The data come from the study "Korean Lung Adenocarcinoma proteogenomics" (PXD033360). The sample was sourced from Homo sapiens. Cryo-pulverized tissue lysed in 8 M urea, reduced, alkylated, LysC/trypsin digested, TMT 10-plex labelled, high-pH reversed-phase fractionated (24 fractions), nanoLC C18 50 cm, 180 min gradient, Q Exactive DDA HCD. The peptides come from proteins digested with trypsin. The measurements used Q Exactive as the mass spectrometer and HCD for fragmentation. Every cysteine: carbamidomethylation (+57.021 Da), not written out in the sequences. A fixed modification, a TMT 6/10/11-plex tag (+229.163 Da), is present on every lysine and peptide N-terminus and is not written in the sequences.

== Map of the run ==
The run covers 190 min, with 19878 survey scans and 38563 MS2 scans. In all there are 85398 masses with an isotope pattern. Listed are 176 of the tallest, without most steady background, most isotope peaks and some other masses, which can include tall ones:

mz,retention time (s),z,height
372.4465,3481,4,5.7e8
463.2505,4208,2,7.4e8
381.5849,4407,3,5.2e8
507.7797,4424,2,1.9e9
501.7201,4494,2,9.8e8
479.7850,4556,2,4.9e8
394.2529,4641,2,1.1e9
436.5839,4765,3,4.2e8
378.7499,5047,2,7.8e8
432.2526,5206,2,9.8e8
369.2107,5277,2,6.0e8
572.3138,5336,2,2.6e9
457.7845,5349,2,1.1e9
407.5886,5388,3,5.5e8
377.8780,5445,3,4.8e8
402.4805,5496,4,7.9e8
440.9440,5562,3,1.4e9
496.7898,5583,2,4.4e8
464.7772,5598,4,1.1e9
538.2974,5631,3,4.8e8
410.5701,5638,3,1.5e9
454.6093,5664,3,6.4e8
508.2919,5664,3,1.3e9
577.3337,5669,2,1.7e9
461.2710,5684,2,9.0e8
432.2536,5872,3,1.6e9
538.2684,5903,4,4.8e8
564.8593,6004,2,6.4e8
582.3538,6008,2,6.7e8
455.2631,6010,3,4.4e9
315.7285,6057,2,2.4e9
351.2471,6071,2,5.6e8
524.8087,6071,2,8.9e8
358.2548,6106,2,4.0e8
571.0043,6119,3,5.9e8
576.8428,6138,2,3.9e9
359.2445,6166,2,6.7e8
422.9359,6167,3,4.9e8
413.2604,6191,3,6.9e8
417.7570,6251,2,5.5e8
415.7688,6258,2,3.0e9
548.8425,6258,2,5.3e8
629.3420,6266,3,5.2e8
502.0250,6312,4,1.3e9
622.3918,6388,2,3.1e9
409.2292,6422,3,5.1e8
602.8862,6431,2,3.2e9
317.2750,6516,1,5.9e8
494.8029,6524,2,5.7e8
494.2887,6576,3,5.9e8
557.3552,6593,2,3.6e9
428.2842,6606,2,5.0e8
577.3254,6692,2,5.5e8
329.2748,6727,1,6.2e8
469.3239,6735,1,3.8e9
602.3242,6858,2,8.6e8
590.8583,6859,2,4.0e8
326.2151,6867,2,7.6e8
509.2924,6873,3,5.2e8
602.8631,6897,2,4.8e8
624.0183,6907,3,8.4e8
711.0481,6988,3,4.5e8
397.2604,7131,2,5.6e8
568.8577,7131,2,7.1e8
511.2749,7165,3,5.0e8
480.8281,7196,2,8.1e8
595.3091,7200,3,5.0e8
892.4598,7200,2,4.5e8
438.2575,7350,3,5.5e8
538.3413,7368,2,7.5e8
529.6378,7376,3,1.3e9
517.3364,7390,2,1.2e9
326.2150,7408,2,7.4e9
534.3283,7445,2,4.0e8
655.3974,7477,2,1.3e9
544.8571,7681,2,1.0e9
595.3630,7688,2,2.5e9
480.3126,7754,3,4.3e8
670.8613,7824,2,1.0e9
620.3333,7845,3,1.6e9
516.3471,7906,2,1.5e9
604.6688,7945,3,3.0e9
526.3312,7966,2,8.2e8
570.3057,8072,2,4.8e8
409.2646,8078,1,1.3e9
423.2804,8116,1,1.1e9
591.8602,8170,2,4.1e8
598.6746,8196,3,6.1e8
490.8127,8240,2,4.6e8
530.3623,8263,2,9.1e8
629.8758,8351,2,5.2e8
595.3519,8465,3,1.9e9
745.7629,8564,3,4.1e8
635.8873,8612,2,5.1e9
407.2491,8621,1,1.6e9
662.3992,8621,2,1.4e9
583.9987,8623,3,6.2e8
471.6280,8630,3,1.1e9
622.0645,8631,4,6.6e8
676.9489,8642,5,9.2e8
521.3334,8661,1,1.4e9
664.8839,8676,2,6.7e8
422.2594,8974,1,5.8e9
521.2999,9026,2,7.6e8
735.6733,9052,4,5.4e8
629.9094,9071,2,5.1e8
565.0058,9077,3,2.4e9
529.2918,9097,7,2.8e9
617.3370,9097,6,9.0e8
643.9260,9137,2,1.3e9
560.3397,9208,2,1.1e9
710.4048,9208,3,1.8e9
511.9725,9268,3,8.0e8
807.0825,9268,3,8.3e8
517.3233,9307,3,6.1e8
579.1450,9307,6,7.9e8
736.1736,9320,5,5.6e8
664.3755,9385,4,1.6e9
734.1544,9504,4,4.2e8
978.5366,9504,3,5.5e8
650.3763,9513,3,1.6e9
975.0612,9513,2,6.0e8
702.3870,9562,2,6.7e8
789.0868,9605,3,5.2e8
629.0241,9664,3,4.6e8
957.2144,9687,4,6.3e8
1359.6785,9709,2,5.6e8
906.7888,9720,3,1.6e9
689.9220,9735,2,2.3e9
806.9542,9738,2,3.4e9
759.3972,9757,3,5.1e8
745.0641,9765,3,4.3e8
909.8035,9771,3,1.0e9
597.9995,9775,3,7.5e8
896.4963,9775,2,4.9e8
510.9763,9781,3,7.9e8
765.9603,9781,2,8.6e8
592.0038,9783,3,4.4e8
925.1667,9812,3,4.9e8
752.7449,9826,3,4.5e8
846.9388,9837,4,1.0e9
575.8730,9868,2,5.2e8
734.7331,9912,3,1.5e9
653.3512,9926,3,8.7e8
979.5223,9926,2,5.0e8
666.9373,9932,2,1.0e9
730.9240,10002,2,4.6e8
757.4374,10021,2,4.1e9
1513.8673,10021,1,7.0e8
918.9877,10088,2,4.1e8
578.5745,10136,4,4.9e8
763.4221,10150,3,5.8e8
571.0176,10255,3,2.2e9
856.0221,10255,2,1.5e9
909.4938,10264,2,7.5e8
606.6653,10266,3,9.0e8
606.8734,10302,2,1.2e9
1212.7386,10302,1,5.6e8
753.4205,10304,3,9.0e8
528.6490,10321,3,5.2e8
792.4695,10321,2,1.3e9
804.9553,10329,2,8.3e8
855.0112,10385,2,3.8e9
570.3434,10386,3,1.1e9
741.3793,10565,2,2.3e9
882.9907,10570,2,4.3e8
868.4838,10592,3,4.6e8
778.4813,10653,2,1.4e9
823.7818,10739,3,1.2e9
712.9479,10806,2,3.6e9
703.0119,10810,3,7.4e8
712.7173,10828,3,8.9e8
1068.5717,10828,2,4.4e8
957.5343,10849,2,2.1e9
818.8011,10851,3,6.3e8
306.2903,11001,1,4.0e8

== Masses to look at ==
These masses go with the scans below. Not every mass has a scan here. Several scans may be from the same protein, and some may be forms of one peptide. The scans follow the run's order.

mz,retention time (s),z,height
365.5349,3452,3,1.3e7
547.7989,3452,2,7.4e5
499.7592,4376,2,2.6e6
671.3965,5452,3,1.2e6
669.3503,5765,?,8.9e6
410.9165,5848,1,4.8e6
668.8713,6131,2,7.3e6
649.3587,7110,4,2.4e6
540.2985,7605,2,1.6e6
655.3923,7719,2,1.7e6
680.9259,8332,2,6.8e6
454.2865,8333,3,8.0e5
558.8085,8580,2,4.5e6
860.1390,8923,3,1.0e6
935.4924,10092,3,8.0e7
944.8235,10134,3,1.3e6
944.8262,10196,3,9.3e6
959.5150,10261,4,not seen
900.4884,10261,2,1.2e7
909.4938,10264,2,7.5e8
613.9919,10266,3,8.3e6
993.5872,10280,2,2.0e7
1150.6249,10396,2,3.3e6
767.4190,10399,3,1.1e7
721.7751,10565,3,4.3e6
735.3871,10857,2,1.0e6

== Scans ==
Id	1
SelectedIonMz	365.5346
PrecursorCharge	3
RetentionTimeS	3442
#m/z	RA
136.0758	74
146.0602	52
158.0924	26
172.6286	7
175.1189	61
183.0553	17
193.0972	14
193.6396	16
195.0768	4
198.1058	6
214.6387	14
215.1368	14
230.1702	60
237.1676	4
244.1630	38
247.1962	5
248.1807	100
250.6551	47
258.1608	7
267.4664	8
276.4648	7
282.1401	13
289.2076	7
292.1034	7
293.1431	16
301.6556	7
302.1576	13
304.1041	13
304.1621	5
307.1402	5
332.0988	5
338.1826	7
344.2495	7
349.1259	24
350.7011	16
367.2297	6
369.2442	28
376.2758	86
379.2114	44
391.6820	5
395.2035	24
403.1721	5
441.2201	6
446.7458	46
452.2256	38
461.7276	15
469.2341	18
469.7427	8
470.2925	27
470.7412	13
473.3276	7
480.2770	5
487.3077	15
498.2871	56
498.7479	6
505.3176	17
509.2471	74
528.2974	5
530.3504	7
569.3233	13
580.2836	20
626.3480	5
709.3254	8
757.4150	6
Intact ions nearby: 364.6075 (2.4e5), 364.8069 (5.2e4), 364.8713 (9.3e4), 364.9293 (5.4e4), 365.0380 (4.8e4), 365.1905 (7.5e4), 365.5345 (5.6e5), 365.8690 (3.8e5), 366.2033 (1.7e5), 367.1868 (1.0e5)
Call: REAGGGYR
Chance of being right: 0.99
Matched peaks:
136.08	imm. Y
158.09	y1-NH3
175.12	y1
193.64	b1^2+
198.11	y3^2+
230.17	intact tag
258.16	b2^2+
338.18	y2
350.70	b5^2+
379.21	b6^2+
395.20	y3
452.23	y4
498.29	b2-NH3
509.25	y5
569.32	b3-NH3
580.28	y6
626.35	b4-NH3
709.33	y7
757.42	b6

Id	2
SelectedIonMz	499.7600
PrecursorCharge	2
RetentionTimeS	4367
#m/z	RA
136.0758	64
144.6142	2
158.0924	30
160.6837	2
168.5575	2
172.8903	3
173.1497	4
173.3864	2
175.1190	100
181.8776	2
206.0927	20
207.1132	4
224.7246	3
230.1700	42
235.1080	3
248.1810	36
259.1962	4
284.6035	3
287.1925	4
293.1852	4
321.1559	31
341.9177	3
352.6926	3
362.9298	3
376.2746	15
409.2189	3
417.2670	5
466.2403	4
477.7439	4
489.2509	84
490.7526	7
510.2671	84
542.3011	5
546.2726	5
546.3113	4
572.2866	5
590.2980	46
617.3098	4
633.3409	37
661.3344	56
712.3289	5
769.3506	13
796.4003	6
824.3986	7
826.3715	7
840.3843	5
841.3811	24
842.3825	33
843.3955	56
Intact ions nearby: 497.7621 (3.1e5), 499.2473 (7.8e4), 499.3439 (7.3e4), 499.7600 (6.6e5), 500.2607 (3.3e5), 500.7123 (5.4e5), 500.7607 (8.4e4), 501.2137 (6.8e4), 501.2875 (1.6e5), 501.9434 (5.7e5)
Call: GSDTAYR
Chance of being right: 0.95
Matched peaks:
136.08	imm. Y
158.09	y1-NH3
175.12	y1
207.11	int AY-CO
230.17	intact tag
235.11	int AY
259.20	a1
287.19	b1
321.16	y2-NH3
409.22	y3
489.25	b3
490.75	parent-H2O^2+
510.27	y4
572.29	b4-H2O
590.30	b4
633.34	a5
661.33	b5
712.33	y6
796.40	a6
824.40	b6

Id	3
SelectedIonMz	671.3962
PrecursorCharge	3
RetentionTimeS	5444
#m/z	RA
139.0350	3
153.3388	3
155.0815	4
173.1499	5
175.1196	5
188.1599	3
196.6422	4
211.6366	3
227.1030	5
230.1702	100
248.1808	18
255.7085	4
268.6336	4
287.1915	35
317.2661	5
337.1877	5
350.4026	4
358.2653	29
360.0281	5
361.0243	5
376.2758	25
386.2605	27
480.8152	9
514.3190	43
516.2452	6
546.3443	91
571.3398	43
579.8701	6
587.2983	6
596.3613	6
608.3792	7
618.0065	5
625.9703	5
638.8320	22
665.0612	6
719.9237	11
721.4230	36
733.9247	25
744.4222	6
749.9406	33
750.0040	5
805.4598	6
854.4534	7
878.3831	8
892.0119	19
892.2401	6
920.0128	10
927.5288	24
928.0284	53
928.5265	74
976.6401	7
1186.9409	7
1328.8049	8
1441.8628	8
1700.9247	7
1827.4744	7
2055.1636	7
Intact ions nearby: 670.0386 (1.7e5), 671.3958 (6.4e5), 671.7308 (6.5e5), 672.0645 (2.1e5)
Call: GVQGP(ox)P(ox)GPTGKP(ox)GK
Chance of being right: 0.75
Other possibilities: something unlisted (0.25)
Matched peaks:
155.08	int GP
227.10	int P(ox)P(ox)
230.17	intact tag
287.19	b1
358.27	a2
376.28	y1
386.26	b2
480.82	y5^2+
514.32	b3
546.34	y3
571.34	b4
579.87	y7^2+
608.38	y8^2+
721.42	y10^2+
733.92	b11^2+
749.94	y11^2+
805.46	y12-NH3^2+
854.45	b7
1328.80	y9
1441.86	y10

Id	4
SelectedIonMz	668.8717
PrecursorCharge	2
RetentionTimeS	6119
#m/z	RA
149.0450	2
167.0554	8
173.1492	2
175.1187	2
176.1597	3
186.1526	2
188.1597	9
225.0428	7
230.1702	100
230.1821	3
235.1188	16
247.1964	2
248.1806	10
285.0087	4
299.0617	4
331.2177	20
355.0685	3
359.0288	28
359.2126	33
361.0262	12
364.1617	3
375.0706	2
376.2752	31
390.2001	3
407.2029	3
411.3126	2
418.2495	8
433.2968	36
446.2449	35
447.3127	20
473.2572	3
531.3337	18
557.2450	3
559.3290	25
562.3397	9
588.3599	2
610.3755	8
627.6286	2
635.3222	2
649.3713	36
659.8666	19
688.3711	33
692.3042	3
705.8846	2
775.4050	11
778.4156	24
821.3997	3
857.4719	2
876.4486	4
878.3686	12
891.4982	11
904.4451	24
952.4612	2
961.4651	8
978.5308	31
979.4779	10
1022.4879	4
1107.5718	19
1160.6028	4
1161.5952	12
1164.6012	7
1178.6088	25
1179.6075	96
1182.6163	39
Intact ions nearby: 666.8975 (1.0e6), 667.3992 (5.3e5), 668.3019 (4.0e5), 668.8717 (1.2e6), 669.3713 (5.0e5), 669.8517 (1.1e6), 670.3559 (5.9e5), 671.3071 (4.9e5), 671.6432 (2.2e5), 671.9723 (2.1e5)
Call: ESLESEGK
Chance of being right: 0.99
Matched peaks:
230.17	intact tag
331.22	a1
359.21	b1
376.28	y1
418.25	a2
433.30	y2
446.24	b2
531.33	a3
559.33	b3
562.34	y3
649.37	y4
659.87	parent-H2O^2+
688.37	b4
775.41	b5
778.42	y5
876.45	a6
891.50	y6
904.45	b6
961.47	b7
978.53	y7

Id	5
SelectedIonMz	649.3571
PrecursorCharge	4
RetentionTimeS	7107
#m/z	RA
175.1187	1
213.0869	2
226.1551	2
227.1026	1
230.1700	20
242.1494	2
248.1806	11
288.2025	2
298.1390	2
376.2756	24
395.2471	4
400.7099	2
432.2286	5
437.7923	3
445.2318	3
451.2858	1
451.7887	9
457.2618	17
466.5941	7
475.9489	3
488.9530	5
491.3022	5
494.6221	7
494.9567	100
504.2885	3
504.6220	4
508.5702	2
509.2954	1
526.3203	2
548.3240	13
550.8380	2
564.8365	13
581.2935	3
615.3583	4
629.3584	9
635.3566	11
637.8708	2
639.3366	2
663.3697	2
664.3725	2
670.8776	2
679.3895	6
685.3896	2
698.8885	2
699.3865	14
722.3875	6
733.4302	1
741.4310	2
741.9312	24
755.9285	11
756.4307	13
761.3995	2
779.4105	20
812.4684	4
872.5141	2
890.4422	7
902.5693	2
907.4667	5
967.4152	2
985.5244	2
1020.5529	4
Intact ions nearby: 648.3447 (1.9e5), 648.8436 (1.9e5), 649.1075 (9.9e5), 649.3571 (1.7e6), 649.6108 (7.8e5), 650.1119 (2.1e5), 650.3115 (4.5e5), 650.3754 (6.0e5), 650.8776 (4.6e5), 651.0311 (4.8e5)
Call: SDKLPEEM(ox)GLLQGSSGDK
Chance of being right: 0.99
Matched peaks:
230.17	intact tag
376.28	y1
395.25	b3^2+
432.23	b2
445.23	y7-H2O^2+
451.79	b4^2+
491.30	y2
548.32	y3
564.84	b6^2+
629.36	b7^2+
635.36	y4
722.39	y5
761.40	y6-H2O
779.41	y6
890.44	y7-NH3
902.57	b4
907.47	y7
1020.55	y8

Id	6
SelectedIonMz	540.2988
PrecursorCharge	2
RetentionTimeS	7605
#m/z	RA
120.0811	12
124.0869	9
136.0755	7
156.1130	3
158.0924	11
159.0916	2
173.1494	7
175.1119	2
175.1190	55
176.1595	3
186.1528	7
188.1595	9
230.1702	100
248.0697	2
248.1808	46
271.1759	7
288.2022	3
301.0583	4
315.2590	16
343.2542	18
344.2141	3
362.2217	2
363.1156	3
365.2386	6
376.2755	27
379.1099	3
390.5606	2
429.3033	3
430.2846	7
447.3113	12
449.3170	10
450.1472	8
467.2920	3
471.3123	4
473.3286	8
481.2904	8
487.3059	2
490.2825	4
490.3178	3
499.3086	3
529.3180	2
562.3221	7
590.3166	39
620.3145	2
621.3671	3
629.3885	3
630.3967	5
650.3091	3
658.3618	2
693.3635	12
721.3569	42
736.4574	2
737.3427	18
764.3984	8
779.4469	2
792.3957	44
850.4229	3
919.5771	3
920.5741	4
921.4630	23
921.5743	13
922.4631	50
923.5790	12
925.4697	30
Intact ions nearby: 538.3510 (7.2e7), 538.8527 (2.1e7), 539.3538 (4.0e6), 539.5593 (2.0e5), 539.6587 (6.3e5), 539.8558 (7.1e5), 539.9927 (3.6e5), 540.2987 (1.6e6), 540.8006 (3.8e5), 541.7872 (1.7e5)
Call: LSCMAIR
Chance of being right: 0.98
Matched peaks:
158.09	y1-NH3
175.12	y1
230.17	intact tag
271.18	y2-NH3
288.20	y2
315.26	a1
343.25	b1
363.12	int CMA
379.11	int SCM
430.28	b2
450.15	int SCMA
490.28	y4
562.32	a3
590.32	b3
650.31	y5
693.36	a4
721.36	b4
737.34	y6
764.40	a5
792.40	b5

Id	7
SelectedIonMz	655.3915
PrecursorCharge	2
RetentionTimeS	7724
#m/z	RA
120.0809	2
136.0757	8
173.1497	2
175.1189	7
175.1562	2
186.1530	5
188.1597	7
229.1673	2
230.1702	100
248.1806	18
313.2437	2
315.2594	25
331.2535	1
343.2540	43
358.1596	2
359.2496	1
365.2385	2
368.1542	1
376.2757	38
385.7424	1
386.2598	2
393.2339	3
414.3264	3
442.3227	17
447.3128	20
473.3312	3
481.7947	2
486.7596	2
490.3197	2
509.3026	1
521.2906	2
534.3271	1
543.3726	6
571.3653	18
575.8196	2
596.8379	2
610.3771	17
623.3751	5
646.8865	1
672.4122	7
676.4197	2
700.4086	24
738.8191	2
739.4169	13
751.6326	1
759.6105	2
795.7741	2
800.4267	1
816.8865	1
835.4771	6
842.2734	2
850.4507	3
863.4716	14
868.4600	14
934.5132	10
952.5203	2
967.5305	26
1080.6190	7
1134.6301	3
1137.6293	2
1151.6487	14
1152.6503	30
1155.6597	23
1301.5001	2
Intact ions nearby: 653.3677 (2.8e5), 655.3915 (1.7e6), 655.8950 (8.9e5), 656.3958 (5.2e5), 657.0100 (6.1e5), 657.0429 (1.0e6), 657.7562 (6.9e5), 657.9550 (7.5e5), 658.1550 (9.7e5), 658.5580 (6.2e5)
Call: IVEEYAK
Chance of being right: 0.99
Matched peaks:
136.08	imm. Y
230.17	intact tag
315.26	a1
343.25	b1
358.16	int VEE
359.25	y1-NH3
376.28	y1
414.33	a2
442.32	b2
447.31	y2
543.37	a3
571.37	b3
610.38	y3
672.41	a4
700.41	b4
739.42	y4
835.48	a5
850.45	y5-H2O
863.47	b5
868.46	y5
934.51	b6
967.53	y6

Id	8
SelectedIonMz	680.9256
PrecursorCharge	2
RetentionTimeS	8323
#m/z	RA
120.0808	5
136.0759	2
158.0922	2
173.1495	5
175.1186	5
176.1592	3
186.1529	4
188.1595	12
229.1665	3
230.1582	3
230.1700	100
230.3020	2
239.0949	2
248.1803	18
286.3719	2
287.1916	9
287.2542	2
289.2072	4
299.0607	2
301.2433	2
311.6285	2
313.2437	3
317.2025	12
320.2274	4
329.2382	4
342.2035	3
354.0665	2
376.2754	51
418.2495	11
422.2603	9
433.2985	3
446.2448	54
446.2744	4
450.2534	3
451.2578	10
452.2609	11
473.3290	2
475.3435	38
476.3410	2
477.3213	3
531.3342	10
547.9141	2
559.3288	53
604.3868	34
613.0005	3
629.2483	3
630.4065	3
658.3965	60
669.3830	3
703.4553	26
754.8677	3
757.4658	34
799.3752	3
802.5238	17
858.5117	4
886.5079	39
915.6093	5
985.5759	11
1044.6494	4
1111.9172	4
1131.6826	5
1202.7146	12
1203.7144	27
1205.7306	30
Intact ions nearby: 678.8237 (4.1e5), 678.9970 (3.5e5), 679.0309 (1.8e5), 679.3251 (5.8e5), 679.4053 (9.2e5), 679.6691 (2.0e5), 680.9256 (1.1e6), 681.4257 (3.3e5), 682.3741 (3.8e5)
Call: SELVVEVK
Chance of being right: 0.99
Matched peaks:
230.17	intact tag
289.21	a1
317.20	b1
342.20	int ELV
376.28	y1
418.25	a2
446.24	b2
475.34	y2
531.33	a3
559.33	b3
604.39	y3
630.41	a4
658.40	b4
703.46	y4
757.47	b5
802.52	y5
858.51	a6
886.51	b6
915.61	y6
985.58	b7
1044.65	y7

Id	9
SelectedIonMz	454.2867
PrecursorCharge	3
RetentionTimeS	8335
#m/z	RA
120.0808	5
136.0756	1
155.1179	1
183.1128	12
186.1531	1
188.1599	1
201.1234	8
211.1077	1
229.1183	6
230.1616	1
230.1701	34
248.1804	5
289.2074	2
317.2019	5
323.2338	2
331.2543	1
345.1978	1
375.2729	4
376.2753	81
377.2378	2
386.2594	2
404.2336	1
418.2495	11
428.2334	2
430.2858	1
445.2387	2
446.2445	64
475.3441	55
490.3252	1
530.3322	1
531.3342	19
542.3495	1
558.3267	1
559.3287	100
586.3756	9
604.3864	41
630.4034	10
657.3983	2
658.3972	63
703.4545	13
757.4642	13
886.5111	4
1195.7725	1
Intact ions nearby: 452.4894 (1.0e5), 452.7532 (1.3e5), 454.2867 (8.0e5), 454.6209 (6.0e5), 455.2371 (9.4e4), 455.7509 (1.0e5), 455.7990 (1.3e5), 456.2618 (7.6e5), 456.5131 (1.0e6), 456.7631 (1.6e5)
The same neutral mass as scan 8, at another charge and at about the same time. Recurring here: that scan's b3, b4, b5, b6, y1, y2, y3 and y4.
Call: SELVVEVK
Chance of being right: 0.99
Matched peaks:
201.12	int VE-CO
211.11	int VE-H2O
229.12	int VE
230.17	intact tag
289.21	a1
317.20	b1
376.28	y1
418.25	a2
428.23	b2-H2O
446.24	b2
475.34	y2
531.33	a3
559.33	b3
586.38	y3-H2O
604.39	y3
630.40	a4
658.40	b4
703.45	y4
757.46	b5
886.51	b6

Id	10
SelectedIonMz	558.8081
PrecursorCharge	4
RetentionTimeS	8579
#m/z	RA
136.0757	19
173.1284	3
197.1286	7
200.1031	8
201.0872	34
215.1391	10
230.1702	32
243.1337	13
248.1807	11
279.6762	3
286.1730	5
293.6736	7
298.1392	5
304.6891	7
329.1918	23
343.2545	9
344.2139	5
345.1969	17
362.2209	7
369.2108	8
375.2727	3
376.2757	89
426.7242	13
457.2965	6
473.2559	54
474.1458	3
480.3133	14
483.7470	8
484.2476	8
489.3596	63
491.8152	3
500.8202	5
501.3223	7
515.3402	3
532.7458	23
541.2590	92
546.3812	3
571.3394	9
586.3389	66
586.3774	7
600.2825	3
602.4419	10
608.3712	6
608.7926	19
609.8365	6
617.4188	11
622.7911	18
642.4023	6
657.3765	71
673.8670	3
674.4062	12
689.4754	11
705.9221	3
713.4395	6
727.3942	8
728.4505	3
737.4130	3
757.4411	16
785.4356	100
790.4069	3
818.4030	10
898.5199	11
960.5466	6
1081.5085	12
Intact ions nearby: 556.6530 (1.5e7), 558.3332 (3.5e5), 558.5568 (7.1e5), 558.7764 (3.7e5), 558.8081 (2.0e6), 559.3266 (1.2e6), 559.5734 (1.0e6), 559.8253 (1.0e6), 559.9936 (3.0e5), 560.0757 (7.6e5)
Call: LHQEDNDYINASLIK with an M+1 precursor
Chance of being right: 0.99
Matched peaks:
136.08	imm. Y
230.17	intact tag
304.69	b3^2+
343.25	b1
369.21	b4^2+
376.28	y1
426.72	b5^2+
474.15	int EDND
480.31	b2
483.75	b6^2+
484.25	b6^2+ isotope
489.36	y2
532.75	b7-NH3^2+
541.26	b7^2+
602.44	y3
608.37	b3
622.79	b8^2+
689.48	y4
737.41	b4
1081.51	b7

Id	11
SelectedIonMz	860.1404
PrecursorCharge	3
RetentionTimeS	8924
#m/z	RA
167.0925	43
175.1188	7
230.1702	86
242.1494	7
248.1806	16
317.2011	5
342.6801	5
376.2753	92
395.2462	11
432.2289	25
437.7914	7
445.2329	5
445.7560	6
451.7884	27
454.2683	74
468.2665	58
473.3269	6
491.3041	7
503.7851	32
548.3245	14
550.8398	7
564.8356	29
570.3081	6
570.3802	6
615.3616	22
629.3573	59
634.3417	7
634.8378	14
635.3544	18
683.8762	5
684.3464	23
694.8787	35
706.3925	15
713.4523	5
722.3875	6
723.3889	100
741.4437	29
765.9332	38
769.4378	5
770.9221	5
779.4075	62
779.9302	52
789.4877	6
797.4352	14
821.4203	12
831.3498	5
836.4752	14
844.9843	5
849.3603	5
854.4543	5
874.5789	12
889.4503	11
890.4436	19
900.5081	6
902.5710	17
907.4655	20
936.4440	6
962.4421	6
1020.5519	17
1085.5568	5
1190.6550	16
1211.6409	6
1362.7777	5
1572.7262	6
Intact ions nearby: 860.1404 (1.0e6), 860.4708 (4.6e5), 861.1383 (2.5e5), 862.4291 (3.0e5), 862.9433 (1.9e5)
Relative to scan 5, this peptide measures about 16.00 Da lighter. Shared peaks include that scan's y1, y2, y3, y4, y5, y6, y7 and y8.
Call: SDKLPEEMGLLQGSSGDK
Chance of being right: 0.99
Matched peaks:
230.17	intact tag
242.15	int LQ
317.20	b1
376.28	y1
395.25	b3^2+
432.23	b2
445.23	y7-H2O^2+
451.79	b4^2+
491.30	y2
548.32	y3
564.84	b6^2+
629.36	b7^2+
635.35	y4
694.88	b8^2+
722.39	y5
723.39	b9^2+
770.92	b10-H2O^2+
779.41	y6
779.93	b10^2+
789.49	b3
836.48	b11^2+
854.45	parent-NH3^3+
874.58	a4
889.45	y7-H2O
890.44	y7-NH3
900.51	b12^2+
902.57	b4
907.47	y7
1020.55	y8
1190.66	y10

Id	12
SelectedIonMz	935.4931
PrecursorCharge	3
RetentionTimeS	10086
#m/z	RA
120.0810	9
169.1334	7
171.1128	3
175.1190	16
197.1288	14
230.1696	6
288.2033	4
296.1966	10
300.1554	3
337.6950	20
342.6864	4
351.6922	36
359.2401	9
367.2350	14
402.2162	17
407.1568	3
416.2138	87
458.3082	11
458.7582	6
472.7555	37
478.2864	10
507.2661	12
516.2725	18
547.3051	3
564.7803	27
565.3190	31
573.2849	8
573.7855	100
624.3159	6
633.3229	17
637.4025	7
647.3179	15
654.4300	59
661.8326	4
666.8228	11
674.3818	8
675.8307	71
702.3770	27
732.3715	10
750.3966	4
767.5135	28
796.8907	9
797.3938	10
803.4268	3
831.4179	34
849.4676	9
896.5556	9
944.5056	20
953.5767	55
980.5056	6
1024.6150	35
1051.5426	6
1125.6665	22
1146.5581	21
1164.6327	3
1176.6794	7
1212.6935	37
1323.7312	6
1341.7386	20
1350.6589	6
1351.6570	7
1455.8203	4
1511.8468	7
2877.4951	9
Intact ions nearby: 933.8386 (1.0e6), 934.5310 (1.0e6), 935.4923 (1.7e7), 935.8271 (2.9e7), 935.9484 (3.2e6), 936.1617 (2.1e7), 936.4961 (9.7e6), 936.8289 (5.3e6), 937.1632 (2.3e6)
Call: TFSHELSDFGLESTAGEIPVVAIR
Chance of being right: 0.99
Matched peaks:
120.08	imm. F
169.13	int PV-CO
171.11	int GL
175.12	y1
197.13	int PV
230.17	intact tag
288.20	y2
296.20	int PVV
300.16	int GLE
342.69	b4-H2O^2+
351.69	b4^2+
359.24	y3
367.24	int PVVA
407.16	int SDFG
416.21	b5^2+
458.31	y4
472.76	b6^2+
478.29	b2
507.27	b7-H2O^2+
516.27	b7^2+
547.31	b3-H2O
564.78	b8-H2O^2+
565.32	b3
573.79	b8^2+
637.40	y6-NH3
647.32	b9^2+
654.43	y6
666.82	b10-H2O^2+
674.38	a4
675.83	b10^2+
702.38	b4
732.37	b11^2+
767.51	y7
796.89	b12^2+
797.39	b12^2+ isotope
803.43	a5
831.42	b5
896.56	y8
944.51	b6
953.58	y9
1024.62	y10
1125.67	y11
1146.56	b8
1212.69	y12
1323.73	y13-H2O
1341.74	y13
1350.66	b10
1351.66	b10 isotope
1511.85	y15

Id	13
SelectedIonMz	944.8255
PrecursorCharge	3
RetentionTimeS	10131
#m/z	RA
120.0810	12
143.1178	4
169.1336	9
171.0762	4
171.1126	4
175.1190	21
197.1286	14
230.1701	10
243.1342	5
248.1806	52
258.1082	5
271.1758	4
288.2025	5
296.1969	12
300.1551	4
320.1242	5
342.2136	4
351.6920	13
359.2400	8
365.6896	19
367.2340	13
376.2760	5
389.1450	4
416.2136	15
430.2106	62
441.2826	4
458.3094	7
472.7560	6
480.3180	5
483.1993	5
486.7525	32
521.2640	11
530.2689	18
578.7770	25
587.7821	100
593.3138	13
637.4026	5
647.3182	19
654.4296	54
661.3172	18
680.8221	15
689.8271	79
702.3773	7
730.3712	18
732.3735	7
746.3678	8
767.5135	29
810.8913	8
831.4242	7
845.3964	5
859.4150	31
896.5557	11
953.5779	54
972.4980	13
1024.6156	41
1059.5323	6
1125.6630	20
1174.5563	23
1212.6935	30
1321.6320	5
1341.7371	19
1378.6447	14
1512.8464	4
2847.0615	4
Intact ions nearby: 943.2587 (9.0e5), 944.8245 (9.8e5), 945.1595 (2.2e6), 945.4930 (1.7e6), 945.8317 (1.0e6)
Compared with scan 12, the neutral mass is about 28.00 Da heavier. Shared peaks include scan 12's y6, y7, y8, y9, y10, y11, y12 and y13. Moved by the same mass, divided by the ion's charge: scan 12's b3 to 593.31, b4 to 730.37, b4^2+ to 365.69, b5 to 859.42, b5^2+ to 430.21.
Call: TFS(fo)HELSDFGLESTAGEIPVVAIR
Chance of being right: 0.50
Other possibilities: T(fo)FSHELSDFGLESTAGEIPVVAIR (0.40)
The peaks do not settle the modification site.
Matched peaks for the first candidate:
120.08	imm. F
143.12	int GL-CO
169.13	int PV-CO
171.11	int GL
175.12	y1
197.13	int PV
230.17	intact tag
243.13	int EL
258.11	int AGE
271.18	y2-NH3
288.20	y2
296.20	int PVV
300.16	int GLE
320.12	int DFG
342.21	y3-NH3
359.24	y3
365.69	b4^2+
367.23	int PVVA
430.21	b5^2+
441.28	y4-NH3
458.31	y4
480.32	int PVVAI
486.75	b6^2+
521.26	b7-H2O^2+
530.27	b7^2+
578.78	b8-H2O^2+
587.78	b8^2+
593.31	b3
637.40	y6-NH3
654.43	y6
661.32	b9^2+
680.82	b10-H2O^2+
689.83	b10^2+
702.38	a4
730.37	b4
746.37	b11^2+
767.51	y7
810.89	b12^2+
831.42	a5
845.40	b13-H2O^2+
859.42	b5
896.56	y8
953.58	y9
972.50	b6
1024.62	y10
1059.53	b7
1125.66	y11
1174.56	b8
1212.69	y12
1321.63	b9
1341.74	y13
1378.64	b10

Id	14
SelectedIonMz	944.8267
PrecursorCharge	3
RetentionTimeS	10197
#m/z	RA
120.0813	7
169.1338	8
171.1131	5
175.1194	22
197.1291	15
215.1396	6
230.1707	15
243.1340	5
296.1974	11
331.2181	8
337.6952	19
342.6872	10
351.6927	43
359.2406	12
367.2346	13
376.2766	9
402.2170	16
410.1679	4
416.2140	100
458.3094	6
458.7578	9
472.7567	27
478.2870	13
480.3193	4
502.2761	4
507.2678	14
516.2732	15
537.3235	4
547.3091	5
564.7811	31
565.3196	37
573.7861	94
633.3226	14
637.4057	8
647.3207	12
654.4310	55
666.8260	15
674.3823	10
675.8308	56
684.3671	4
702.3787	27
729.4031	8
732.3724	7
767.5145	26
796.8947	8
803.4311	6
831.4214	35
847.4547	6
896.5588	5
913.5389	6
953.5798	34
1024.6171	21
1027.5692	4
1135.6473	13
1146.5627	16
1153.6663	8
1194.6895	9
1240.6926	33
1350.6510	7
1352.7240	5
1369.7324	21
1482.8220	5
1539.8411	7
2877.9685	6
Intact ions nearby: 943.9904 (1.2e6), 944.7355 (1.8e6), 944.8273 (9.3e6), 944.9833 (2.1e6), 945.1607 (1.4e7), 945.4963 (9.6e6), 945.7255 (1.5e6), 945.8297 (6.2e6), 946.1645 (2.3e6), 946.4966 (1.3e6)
Compared with scan 12, the neutral mass is about 28.00 Da heavier. The peaks in common include that scan's y1, y3, y4, y6, y7, y8, y9 and y10. Shifted by that mass: scan 12's y11 to 1153.67, y12 to 1240.69, y13 to 1369.73, y15 to 1539.84.
Call: TFSHELSDFGLEST(fo)AGEIPVVAIR
Chance of being right: 0.85
Other possibilities: TFSHELSDFGLES(fo)TAGEIPVVAIR (0.05)
The peaks do not settle the modification site.
Matched peaks for the first candidate:
120.08	imm. F
169.13	int PV-CO
171.11	int GL
175.12	y1
197.13	int PV
215.14	int EL-CO
230.17	intact tag
243.13	int EL
296.20	int PVV
331.22	b1
342.69	b4-H2O^2+
351.69	b4^2+
359.24	y3
367.23	int PVVA
416.21	b5^2+
458.31	y4
472.76	b6^2+
478.29	b2
480.32	int PVVAI
507.27	b7-H2O^2+
516.27	b7^2+
537.32	a3
547.31	b3-H2O
564.78	b8-H2O^2+
565.32	b3
573.79	b8^2+
637.41	y6-NH3
647.32	b9^2+
654.43	y6
666.83	b10-H2O^2+
674.38	a4
675.83	b10^2+
684.37	b4-H2O
702.38	b4
732.37	b11^2+
767.51	y7
796.89	b12^2+
803.43	a5
831.42	b5
896.56	y8
953.58	y9
1024.62	y10
1135.65	y11-H2O
1146.56	b8
1153.67	y11
1240.69	y12
1350.65	b10
1369.73	y13
1482.82	y14
1539.84	y15

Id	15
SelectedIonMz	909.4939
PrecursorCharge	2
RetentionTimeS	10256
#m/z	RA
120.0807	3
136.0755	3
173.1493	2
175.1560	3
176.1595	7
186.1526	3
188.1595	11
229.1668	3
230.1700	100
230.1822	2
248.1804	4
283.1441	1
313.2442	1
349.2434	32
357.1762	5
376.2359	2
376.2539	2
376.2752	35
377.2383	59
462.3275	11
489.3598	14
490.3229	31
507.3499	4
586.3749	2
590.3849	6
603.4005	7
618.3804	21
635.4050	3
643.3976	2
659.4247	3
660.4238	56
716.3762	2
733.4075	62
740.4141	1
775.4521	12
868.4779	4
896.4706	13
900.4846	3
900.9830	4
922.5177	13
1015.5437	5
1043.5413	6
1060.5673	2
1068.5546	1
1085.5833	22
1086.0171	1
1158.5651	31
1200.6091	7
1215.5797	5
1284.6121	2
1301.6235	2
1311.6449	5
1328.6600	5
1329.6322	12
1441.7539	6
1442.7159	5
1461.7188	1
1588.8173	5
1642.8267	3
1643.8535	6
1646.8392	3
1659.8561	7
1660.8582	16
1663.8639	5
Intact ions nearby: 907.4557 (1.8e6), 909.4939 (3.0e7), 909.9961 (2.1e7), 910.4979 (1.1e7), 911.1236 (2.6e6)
Call: FLQDYFDGNLK
Chance of being right: 0.99
Matched peaks:
120.08	imm. F
136.08	imm. Y
230.17	intact tag
349.24	a1
357.18	int LQD
376.28	y1
377.24	b1
462.33	a2
489.36	y2
490.32	b2
586.37	y3-NH3
590.38	a3
603.40	y3
618.38	b3
643.40	y4-NH3
660.42	y4
716.38	b4-NH3
733.41	b4
775.45	y5
868.48	a5
896.47	b5
900.48	parent-H2O^2+
900.98	parent-NH3^2+
922.52	y6
1015.54	a6
1043.54	b6
1068.55	y7-NH3
1085.58	y7
1158.57	b7
1200.61	y8
1215.58	b8
1328.66	y9
1329.63	b9
1441.75	y10
1442.72	b10

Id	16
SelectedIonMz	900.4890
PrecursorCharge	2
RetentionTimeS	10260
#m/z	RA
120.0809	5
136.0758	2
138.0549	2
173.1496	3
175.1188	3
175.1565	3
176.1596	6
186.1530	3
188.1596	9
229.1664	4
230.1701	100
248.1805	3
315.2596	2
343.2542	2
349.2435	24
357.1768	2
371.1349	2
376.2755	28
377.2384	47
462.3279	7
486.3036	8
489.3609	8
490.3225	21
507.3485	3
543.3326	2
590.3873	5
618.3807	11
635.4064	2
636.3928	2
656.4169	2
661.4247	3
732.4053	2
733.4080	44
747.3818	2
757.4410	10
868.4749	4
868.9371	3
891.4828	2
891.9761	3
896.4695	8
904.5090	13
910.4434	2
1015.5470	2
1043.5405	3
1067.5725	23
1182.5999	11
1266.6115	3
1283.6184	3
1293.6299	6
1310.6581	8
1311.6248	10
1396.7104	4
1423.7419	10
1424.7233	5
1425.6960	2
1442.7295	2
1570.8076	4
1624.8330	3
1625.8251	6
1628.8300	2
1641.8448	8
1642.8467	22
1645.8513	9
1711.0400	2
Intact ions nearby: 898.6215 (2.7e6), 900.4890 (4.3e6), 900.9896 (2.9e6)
Against scan 15, the neutral mass is about 18.01 Da lighter. The peaks in common include that scan's b1, b2, b3, b4, b5, b6, y1 and y2. Moved by the same mass: scan 15's b9 to 1311.62, y5 to 757.44, y6 to 904.51, y7 to 1067.57, y8 to 1182.60.
Call: FLQDYFD(-h2o)GNLK
Chance of being right: 0.85
Other possibilities: something unlisted (0.15)
Matched peaks:
120.08	imm. F
136.08	imm. Y
230.17	intact tag
349.24	a1
357.18	int LQD
376.28	y1
377.24	b1
462.33	a2
489.36	y2
490.32	b2
590.39	a3
618.38	b3
733.41	b4
757.44	y5
868.47	a5
891.48	parent-H2O^2+
891.98	parent-NH3^2+
896.47	b5
904.51	y6
1015.55	a6
1043.54	b6
1067.57	y7
1182.60	y8
1283.62	a9
1310.66	y9
1311.62	b9
1423.74	y10

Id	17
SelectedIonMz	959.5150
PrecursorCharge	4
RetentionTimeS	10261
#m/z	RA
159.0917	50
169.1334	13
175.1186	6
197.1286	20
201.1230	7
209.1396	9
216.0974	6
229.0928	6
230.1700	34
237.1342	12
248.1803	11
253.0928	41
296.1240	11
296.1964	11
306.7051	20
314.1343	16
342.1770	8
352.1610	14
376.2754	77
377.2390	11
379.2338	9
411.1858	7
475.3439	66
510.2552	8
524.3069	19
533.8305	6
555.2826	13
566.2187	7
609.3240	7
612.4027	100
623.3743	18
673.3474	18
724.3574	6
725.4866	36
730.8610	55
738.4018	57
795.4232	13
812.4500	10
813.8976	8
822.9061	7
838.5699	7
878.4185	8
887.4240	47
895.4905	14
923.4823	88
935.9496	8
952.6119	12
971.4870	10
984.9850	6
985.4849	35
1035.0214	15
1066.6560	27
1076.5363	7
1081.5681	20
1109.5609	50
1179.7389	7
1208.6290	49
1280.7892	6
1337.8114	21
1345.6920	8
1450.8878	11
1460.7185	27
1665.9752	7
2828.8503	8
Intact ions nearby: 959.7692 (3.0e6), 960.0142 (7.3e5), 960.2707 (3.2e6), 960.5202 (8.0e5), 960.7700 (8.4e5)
Call: FFVDGQWVHDPSEPVVTSQLGTINNLIHVK
Chance of being right: 0.90
Matched peaks:
159.09	imm. W
169.13	int PV-CO
197.13	int PV
201.12	int VT
209.14	int VH-CO
216.10	int SQ
229.09	int NN
230.17	intact tag
237.13	int VH
253.09	int HD
296.12	int PSE-H2O
296.20	int PVV
306.71	y3^2+
314.13	int PSE
342.18	int INN
352.16	int VHD
376.28	y1
377.24	b1
411.19	int PSEP
475.34	y2
510.26	int PSEPV
524.31	b2
533.83	y7^2+
609.32	int PSEPVV
612.40	y3
623.37	b3
673.35	b9^2+
725.49	y4
730.86	b10^2+
738.40	b4
795.42	b5
813.90	b12-H2O^2+
822.91	b12^2+
838.57	y5
878.42	b13-H2O^2+
887.42	b13^2+
895.49	a6
923.48	b6
935.95	b14^2+
952.61	y6
985.48	b15^2+
1035.02	b16^2+
1066.66	y7
1076.54	b17-H2O^2+
1081.57	a7
1109.56	b7
1179.74	y8
1208.63	b8
1280.79	y9
1337.81	y10
1345.69	b9
1450.89	y11
1460.72	b10
1665.98	y13

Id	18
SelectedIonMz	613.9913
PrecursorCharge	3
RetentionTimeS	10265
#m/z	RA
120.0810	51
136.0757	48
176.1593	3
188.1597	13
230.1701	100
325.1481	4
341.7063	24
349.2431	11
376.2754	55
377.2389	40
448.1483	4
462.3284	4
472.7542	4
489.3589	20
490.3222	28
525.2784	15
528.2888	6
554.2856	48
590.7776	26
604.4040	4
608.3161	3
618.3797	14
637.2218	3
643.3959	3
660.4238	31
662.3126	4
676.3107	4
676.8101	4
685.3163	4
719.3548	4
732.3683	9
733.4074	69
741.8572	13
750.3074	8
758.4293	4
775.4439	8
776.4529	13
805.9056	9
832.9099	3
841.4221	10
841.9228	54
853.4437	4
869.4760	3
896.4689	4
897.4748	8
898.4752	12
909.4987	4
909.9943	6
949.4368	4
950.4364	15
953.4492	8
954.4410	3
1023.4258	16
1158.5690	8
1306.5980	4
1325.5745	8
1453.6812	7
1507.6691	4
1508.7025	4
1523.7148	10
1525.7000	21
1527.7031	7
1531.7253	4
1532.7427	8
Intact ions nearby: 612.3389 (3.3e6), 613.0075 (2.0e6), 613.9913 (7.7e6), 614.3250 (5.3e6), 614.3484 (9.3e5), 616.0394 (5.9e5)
Against scan 15, this peptide measures about 21.98 Da heavier. Shared peaks include scan 15's b1, b2, b3, b4, b5, y1, y2 and y4.
Call: FLQDYFDGNLK + a sodium ion in place of a proton (+21.982 Da) (site open)
Chance of being right: 0.90
Matched peaks:
120.08	imm. F
136.08	imm. Y
230.17	intact tag
349.24	a1
376.28	y1
377.24	b1
448.15	int YFD(na)
462.33	a2
472.75	y6^2+
489.36	y2
490.32	b2
554.29	y7^2+
608.32	parent-NH3^3+
618.38	b3
643.40	y4-NH3
660.42	y4
732.37	y10^2+
733.41	b4
896.47	b5

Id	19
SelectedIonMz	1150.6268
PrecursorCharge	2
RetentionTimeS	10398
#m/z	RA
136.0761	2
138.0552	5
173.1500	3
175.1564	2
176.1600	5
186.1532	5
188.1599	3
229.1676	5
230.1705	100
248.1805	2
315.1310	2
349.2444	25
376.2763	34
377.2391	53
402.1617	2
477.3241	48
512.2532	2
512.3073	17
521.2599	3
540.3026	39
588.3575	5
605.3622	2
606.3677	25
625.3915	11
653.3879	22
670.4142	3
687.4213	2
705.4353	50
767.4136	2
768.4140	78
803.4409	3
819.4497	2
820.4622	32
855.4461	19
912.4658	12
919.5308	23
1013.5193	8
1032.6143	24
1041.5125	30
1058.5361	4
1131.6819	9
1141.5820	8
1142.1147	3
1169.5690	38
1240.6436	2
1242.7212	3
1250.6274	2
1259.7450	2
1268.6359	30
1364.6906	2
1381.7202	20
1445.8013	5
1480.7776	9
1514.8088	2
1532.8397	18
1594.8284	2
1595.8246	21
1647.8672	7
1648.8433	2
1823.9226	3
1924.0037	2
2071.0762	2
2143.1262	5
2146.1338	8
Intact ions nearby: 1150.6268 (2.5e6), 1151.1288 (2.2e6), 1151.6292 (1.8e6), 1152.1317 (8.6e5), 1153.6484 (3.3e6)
Call: FYLDSGEQVLVDVETK
Chance of being right: 0.99
Matched peaks:
136.08	imm. Y
230.17	intact tag
315.13	int GEQ
349.24	a1
376.28	y1
377.24	b1
402.16	int SGEQ
477.32	y2
512.31	a2
540.30	b2
588.36	y3-H2O
606.37	y3
625.39	a3
653.39	b3
687.42	y4-H2O
705.44	y4
768.41	b4
803.44	y5-NH3
820.46	y5
855.45	b5
912.47	b6
919.53	y6
1013.52	a7
1032.61	y7
1041.51	b7
1131.68	y8
1142.11	parent-NH3^2+
1169.57	b8
1240.64	a9
1242.72	y9-NH3
1250.63	b9-H2O
1259.75	y9
1268.64	b9
1364.69	b10-NH3
1381.72	b10
1445.80	y11
1480.78	b11
1532.84	y12
1595.82	b12
1647.87	y13
1823.92	b14
1924.00	y15

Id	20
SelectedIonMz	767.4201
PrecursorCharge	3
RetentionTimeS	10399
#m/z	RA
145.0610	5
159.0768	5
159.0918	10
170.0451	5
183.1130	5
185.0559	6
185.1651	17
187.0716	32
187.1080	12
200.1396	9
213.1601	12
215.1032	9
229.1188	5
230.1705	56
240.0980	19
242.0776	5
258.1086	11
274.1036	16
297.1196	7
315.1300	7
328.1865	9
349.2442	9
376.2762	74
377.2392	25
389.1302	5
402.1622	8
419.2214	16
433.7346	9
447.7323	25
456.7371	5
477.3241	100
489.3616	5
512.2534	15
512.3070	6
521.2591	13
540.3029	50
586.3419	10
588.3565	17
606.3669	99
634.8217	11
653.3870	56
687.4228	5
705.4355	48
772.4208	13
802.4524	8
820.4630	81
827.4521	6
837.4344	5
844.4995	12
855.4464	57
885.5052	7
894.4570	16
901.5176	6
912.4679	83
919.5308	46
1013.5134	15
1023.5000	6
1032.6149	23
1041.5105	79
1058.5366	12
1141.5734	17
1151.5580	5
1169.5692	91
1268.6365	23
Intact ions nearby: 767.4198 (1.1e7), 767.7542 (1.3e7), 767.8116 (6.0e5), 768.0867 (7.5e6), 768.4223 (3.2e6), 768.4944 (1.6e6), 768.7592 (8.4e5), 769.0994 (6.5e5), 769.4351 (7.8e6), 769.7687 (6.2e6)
Same neutral mass as scan 19, at another charge and at about the same time. Recurring here: scan 19's b9, y1, y2, y3, y4, y5, y6 and y7.
Call: FYLDSGEQVLVDVETK
Chance of being right: 0.99
Matched peaks:
145.06	int SG
159.08	int GE-CO
185.17	int VL-CO
187.07	int GE
187.11	int VD-CO
213.16	int VL
215.10	int VD
229.12	int LD
230.17	intact tag
240.10	int EQ-H2O
258.11	int EQ
274.10	int SGE
297.12	int GEQ-H2O
315.13	int GEQ
328.19	int LVD
349.24	a1
376.28	y1
377.24	b1
389.13	int DSGE
402.16	int SGEQ
477.32	y2
512.31	a2
540.30	b2
588.36	y3-H2O
606.37	y3
653.39	b3
687.42	y4-H2O
705.44	y4
802.45	y5-H2O
820.46	y5
827.45	a5
837.43	b5-H2O
855.45	b5
894.46	b6-H2O
901.52	y6-H2O
912.47	b6
919.53	y6
1013.51	a7
1023.50	b7-H2O
1032.61	y7
1041.51	b7
1141.57	a8
1151.56	b8-H2O
1169.57	b8
1268.64	b9

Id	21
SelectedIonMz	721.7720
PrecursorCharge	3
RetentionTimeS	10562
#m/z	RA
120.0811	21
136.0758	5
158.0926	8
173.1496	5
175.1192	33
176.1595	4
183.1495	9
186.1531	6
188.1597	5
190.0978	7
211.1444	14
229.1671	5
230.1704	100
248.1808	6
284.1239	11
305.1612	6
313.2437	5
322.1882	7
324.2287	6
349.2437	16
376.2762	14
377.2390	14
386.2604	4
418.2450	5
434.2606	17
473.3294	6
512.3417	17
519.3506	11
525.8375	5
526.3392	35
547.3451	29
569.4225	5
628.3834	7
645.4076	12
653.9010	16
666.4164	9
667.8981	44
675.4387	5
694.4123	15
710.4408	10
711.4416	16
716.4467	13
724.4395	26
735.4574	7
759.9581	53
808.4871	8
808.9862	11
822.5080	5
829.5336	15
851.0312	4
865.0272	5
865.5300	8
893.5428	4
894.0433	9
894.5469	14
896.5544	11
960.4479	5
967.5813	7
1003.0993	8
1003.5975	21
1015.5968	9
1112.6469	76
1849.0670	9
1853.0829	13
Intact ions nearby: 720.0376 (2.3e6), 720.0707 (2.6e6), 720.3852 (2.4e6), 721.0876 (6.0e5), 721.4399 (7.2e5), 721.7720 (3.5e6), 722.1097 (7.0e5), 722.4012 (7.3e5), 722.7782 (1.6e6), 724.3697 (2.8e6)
Call: FGLFKPGEIAPLLFR
Chance of being right: 0.99
Matched peaks:
120.08	imm. F
158.09	y1-NH3
175.12	y1
183.15	int PL-CO
211.14	int PL
230.17	intact tag
284.12	int PGE
305.16	y2-NH3
322.19	y2
324.23	int PLL
349.24	a1
377.24	b1
418.25	y3-NH3
434.26	b2
512.34	int KPG
519.35	a3
526.34	b5^2+
547.35	b3
628.38	y5-NH3
645.41	y5
666.42	a4
667.90	b8^2+
675.44	int GLFK
694.41	b4
716.45	y6
724.44	b9^2+
735.46	y11^2+
759.96	b10^2+
808.49	b11^2+
808.99	y12^2+
829.53	y7
865.03	b12^2+
865.53	y13^2+
894.04	y14^2+
894.55	y14^2+ isotope
1015.60	y9
1112.65	y10

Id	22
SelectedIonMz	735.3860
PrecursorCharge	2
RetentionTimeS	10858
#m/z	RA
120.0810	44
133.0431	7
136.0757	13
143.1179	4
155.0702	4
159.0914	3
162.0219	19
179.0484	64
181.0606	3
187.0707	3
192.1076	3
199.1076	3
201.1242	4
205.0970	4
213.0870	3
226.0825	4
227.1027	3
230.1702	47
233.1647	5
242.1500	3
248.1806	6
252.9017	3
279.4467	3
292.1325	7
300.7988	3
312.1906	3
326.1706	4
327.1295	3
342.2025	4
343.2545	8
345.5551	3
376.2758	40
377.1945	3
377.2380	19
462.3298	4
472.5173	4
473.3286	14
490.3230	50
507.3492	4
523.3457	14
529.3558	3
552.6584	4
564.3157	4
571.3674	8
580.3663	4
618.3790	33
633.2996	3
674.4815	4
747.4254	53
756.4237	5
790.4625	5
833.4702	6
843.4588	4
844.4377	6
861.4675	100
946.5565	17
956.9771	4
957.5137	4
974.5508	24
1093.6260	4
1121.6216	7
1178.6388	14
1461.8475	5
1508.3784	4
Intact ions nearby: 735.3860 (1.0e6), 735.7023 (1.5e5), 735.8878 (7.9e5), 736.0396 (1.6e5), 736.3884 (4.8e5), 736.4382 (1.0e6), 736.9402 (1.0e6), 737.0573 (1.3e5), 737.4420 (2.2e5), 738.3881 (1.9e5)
Call: FIQENIFGIC
Chance of being right: 0.99
Matched peaks:
120.08	imm. F
133.04	imm. C(cam)
179.05	y1
205.10	int FG
230.17	intact tag
242.15	int IQ
292.13	y2
377.24	b1
462.33	a2
490.32	b2
618.38	b3
747.43	b4
833.47	a5
843.46	b5-H2O
844.44	b5-NH3
861.47	b5
946.56	a6
974.55	b6
1093.63	a7
1121.62	b7
1178.64	b8

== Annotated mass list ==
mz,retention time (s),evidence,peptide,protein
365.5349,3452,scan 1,REAGGGYR,MCAM
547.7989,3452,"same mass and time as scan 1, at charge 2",REAGGGYR,MCAM
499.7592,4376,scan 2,GSDTAYR,COL11A1
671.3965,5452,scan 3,GVQGP(ox)P(ox)GPTGKP(ox)GK (uncertain),"COL11A1, if the peptide is right"
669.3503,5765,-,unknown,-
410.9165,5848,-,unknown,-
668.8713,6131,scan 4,ESLESEGK,ATE1
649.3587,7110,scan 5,SDKLPEEM(ox)GLLQGSSGDK,MCAM
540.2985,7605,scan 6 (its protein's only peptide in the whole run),LSCMAIR,BTD (rests on one peptide)
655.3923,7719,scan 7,IVEEYAK,SLU7
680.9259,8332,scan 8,SELVVEVK,MCAM
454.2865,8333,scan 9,SELVVEVK,MCAM
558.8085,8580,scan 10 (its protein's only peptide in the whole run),LHQEDNDYINASLIK with an M+1 precursor,PTPN1 (rests on one peptide)
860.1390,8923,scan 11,SDKLPEEMGLLQGSSGDK,MCAM
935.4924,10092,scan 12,TFSHELSDFGLESTAGEIPVVAIR,PDIA3
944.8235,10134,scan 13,TFS(fo)HELSDFGLESTAGEIPVVAIR (site uncertain),PDIA3
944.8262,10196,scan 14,TFSHELSDFGLEST(fo)AGEIPVVAIR (site uncertain),PDIA3
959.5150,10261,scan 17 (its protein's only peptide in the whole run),FFVDGQWVHDPSEPVVTSQLGTINNLIHVK,PRKAB2 (rests on one peptide)
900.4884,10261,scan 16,FLQDYFD(-h2o)GNLK,PDIA3
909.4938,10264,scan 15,FLQDYFDGNLK,PDIA3
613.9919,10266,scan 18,"FLQDYFDGNLK plus a sodium ion in place of a proton (+21.982 Da), site not determined",PDIA3
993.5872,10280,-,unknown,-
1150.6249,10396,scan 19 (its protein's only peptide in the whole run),FYLDSGEQVLVDVETK,MRPS25 (rests on one peptide)
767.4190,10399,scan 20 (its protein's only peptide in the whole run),FYLDSGEQVLVDVETK,MRPS25 (rests on one peptide)
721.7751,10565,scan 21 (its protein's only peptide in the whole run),FGLFKPGEIAPLLFR,OSCAR (rests on one peptide)
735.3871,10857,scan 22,FIQENIFGIC,PDIA3

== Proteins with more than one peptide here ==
- Scans 1, 5, 8, 9 and 11: 3 peptides of Cell surface glycoprotein MUC18 (MCAM, P43121). These scans cover residues 399-406 and 606-631 of its 646 residues.
- Scans 12, 13, 14, 15, 16, 18 and 22: 3 peptides of Protein disulfide-isomerase A3 (PDIA3, P30101). These scans cover residues 235-244, 306-329 and 352-362 of its 505 residues.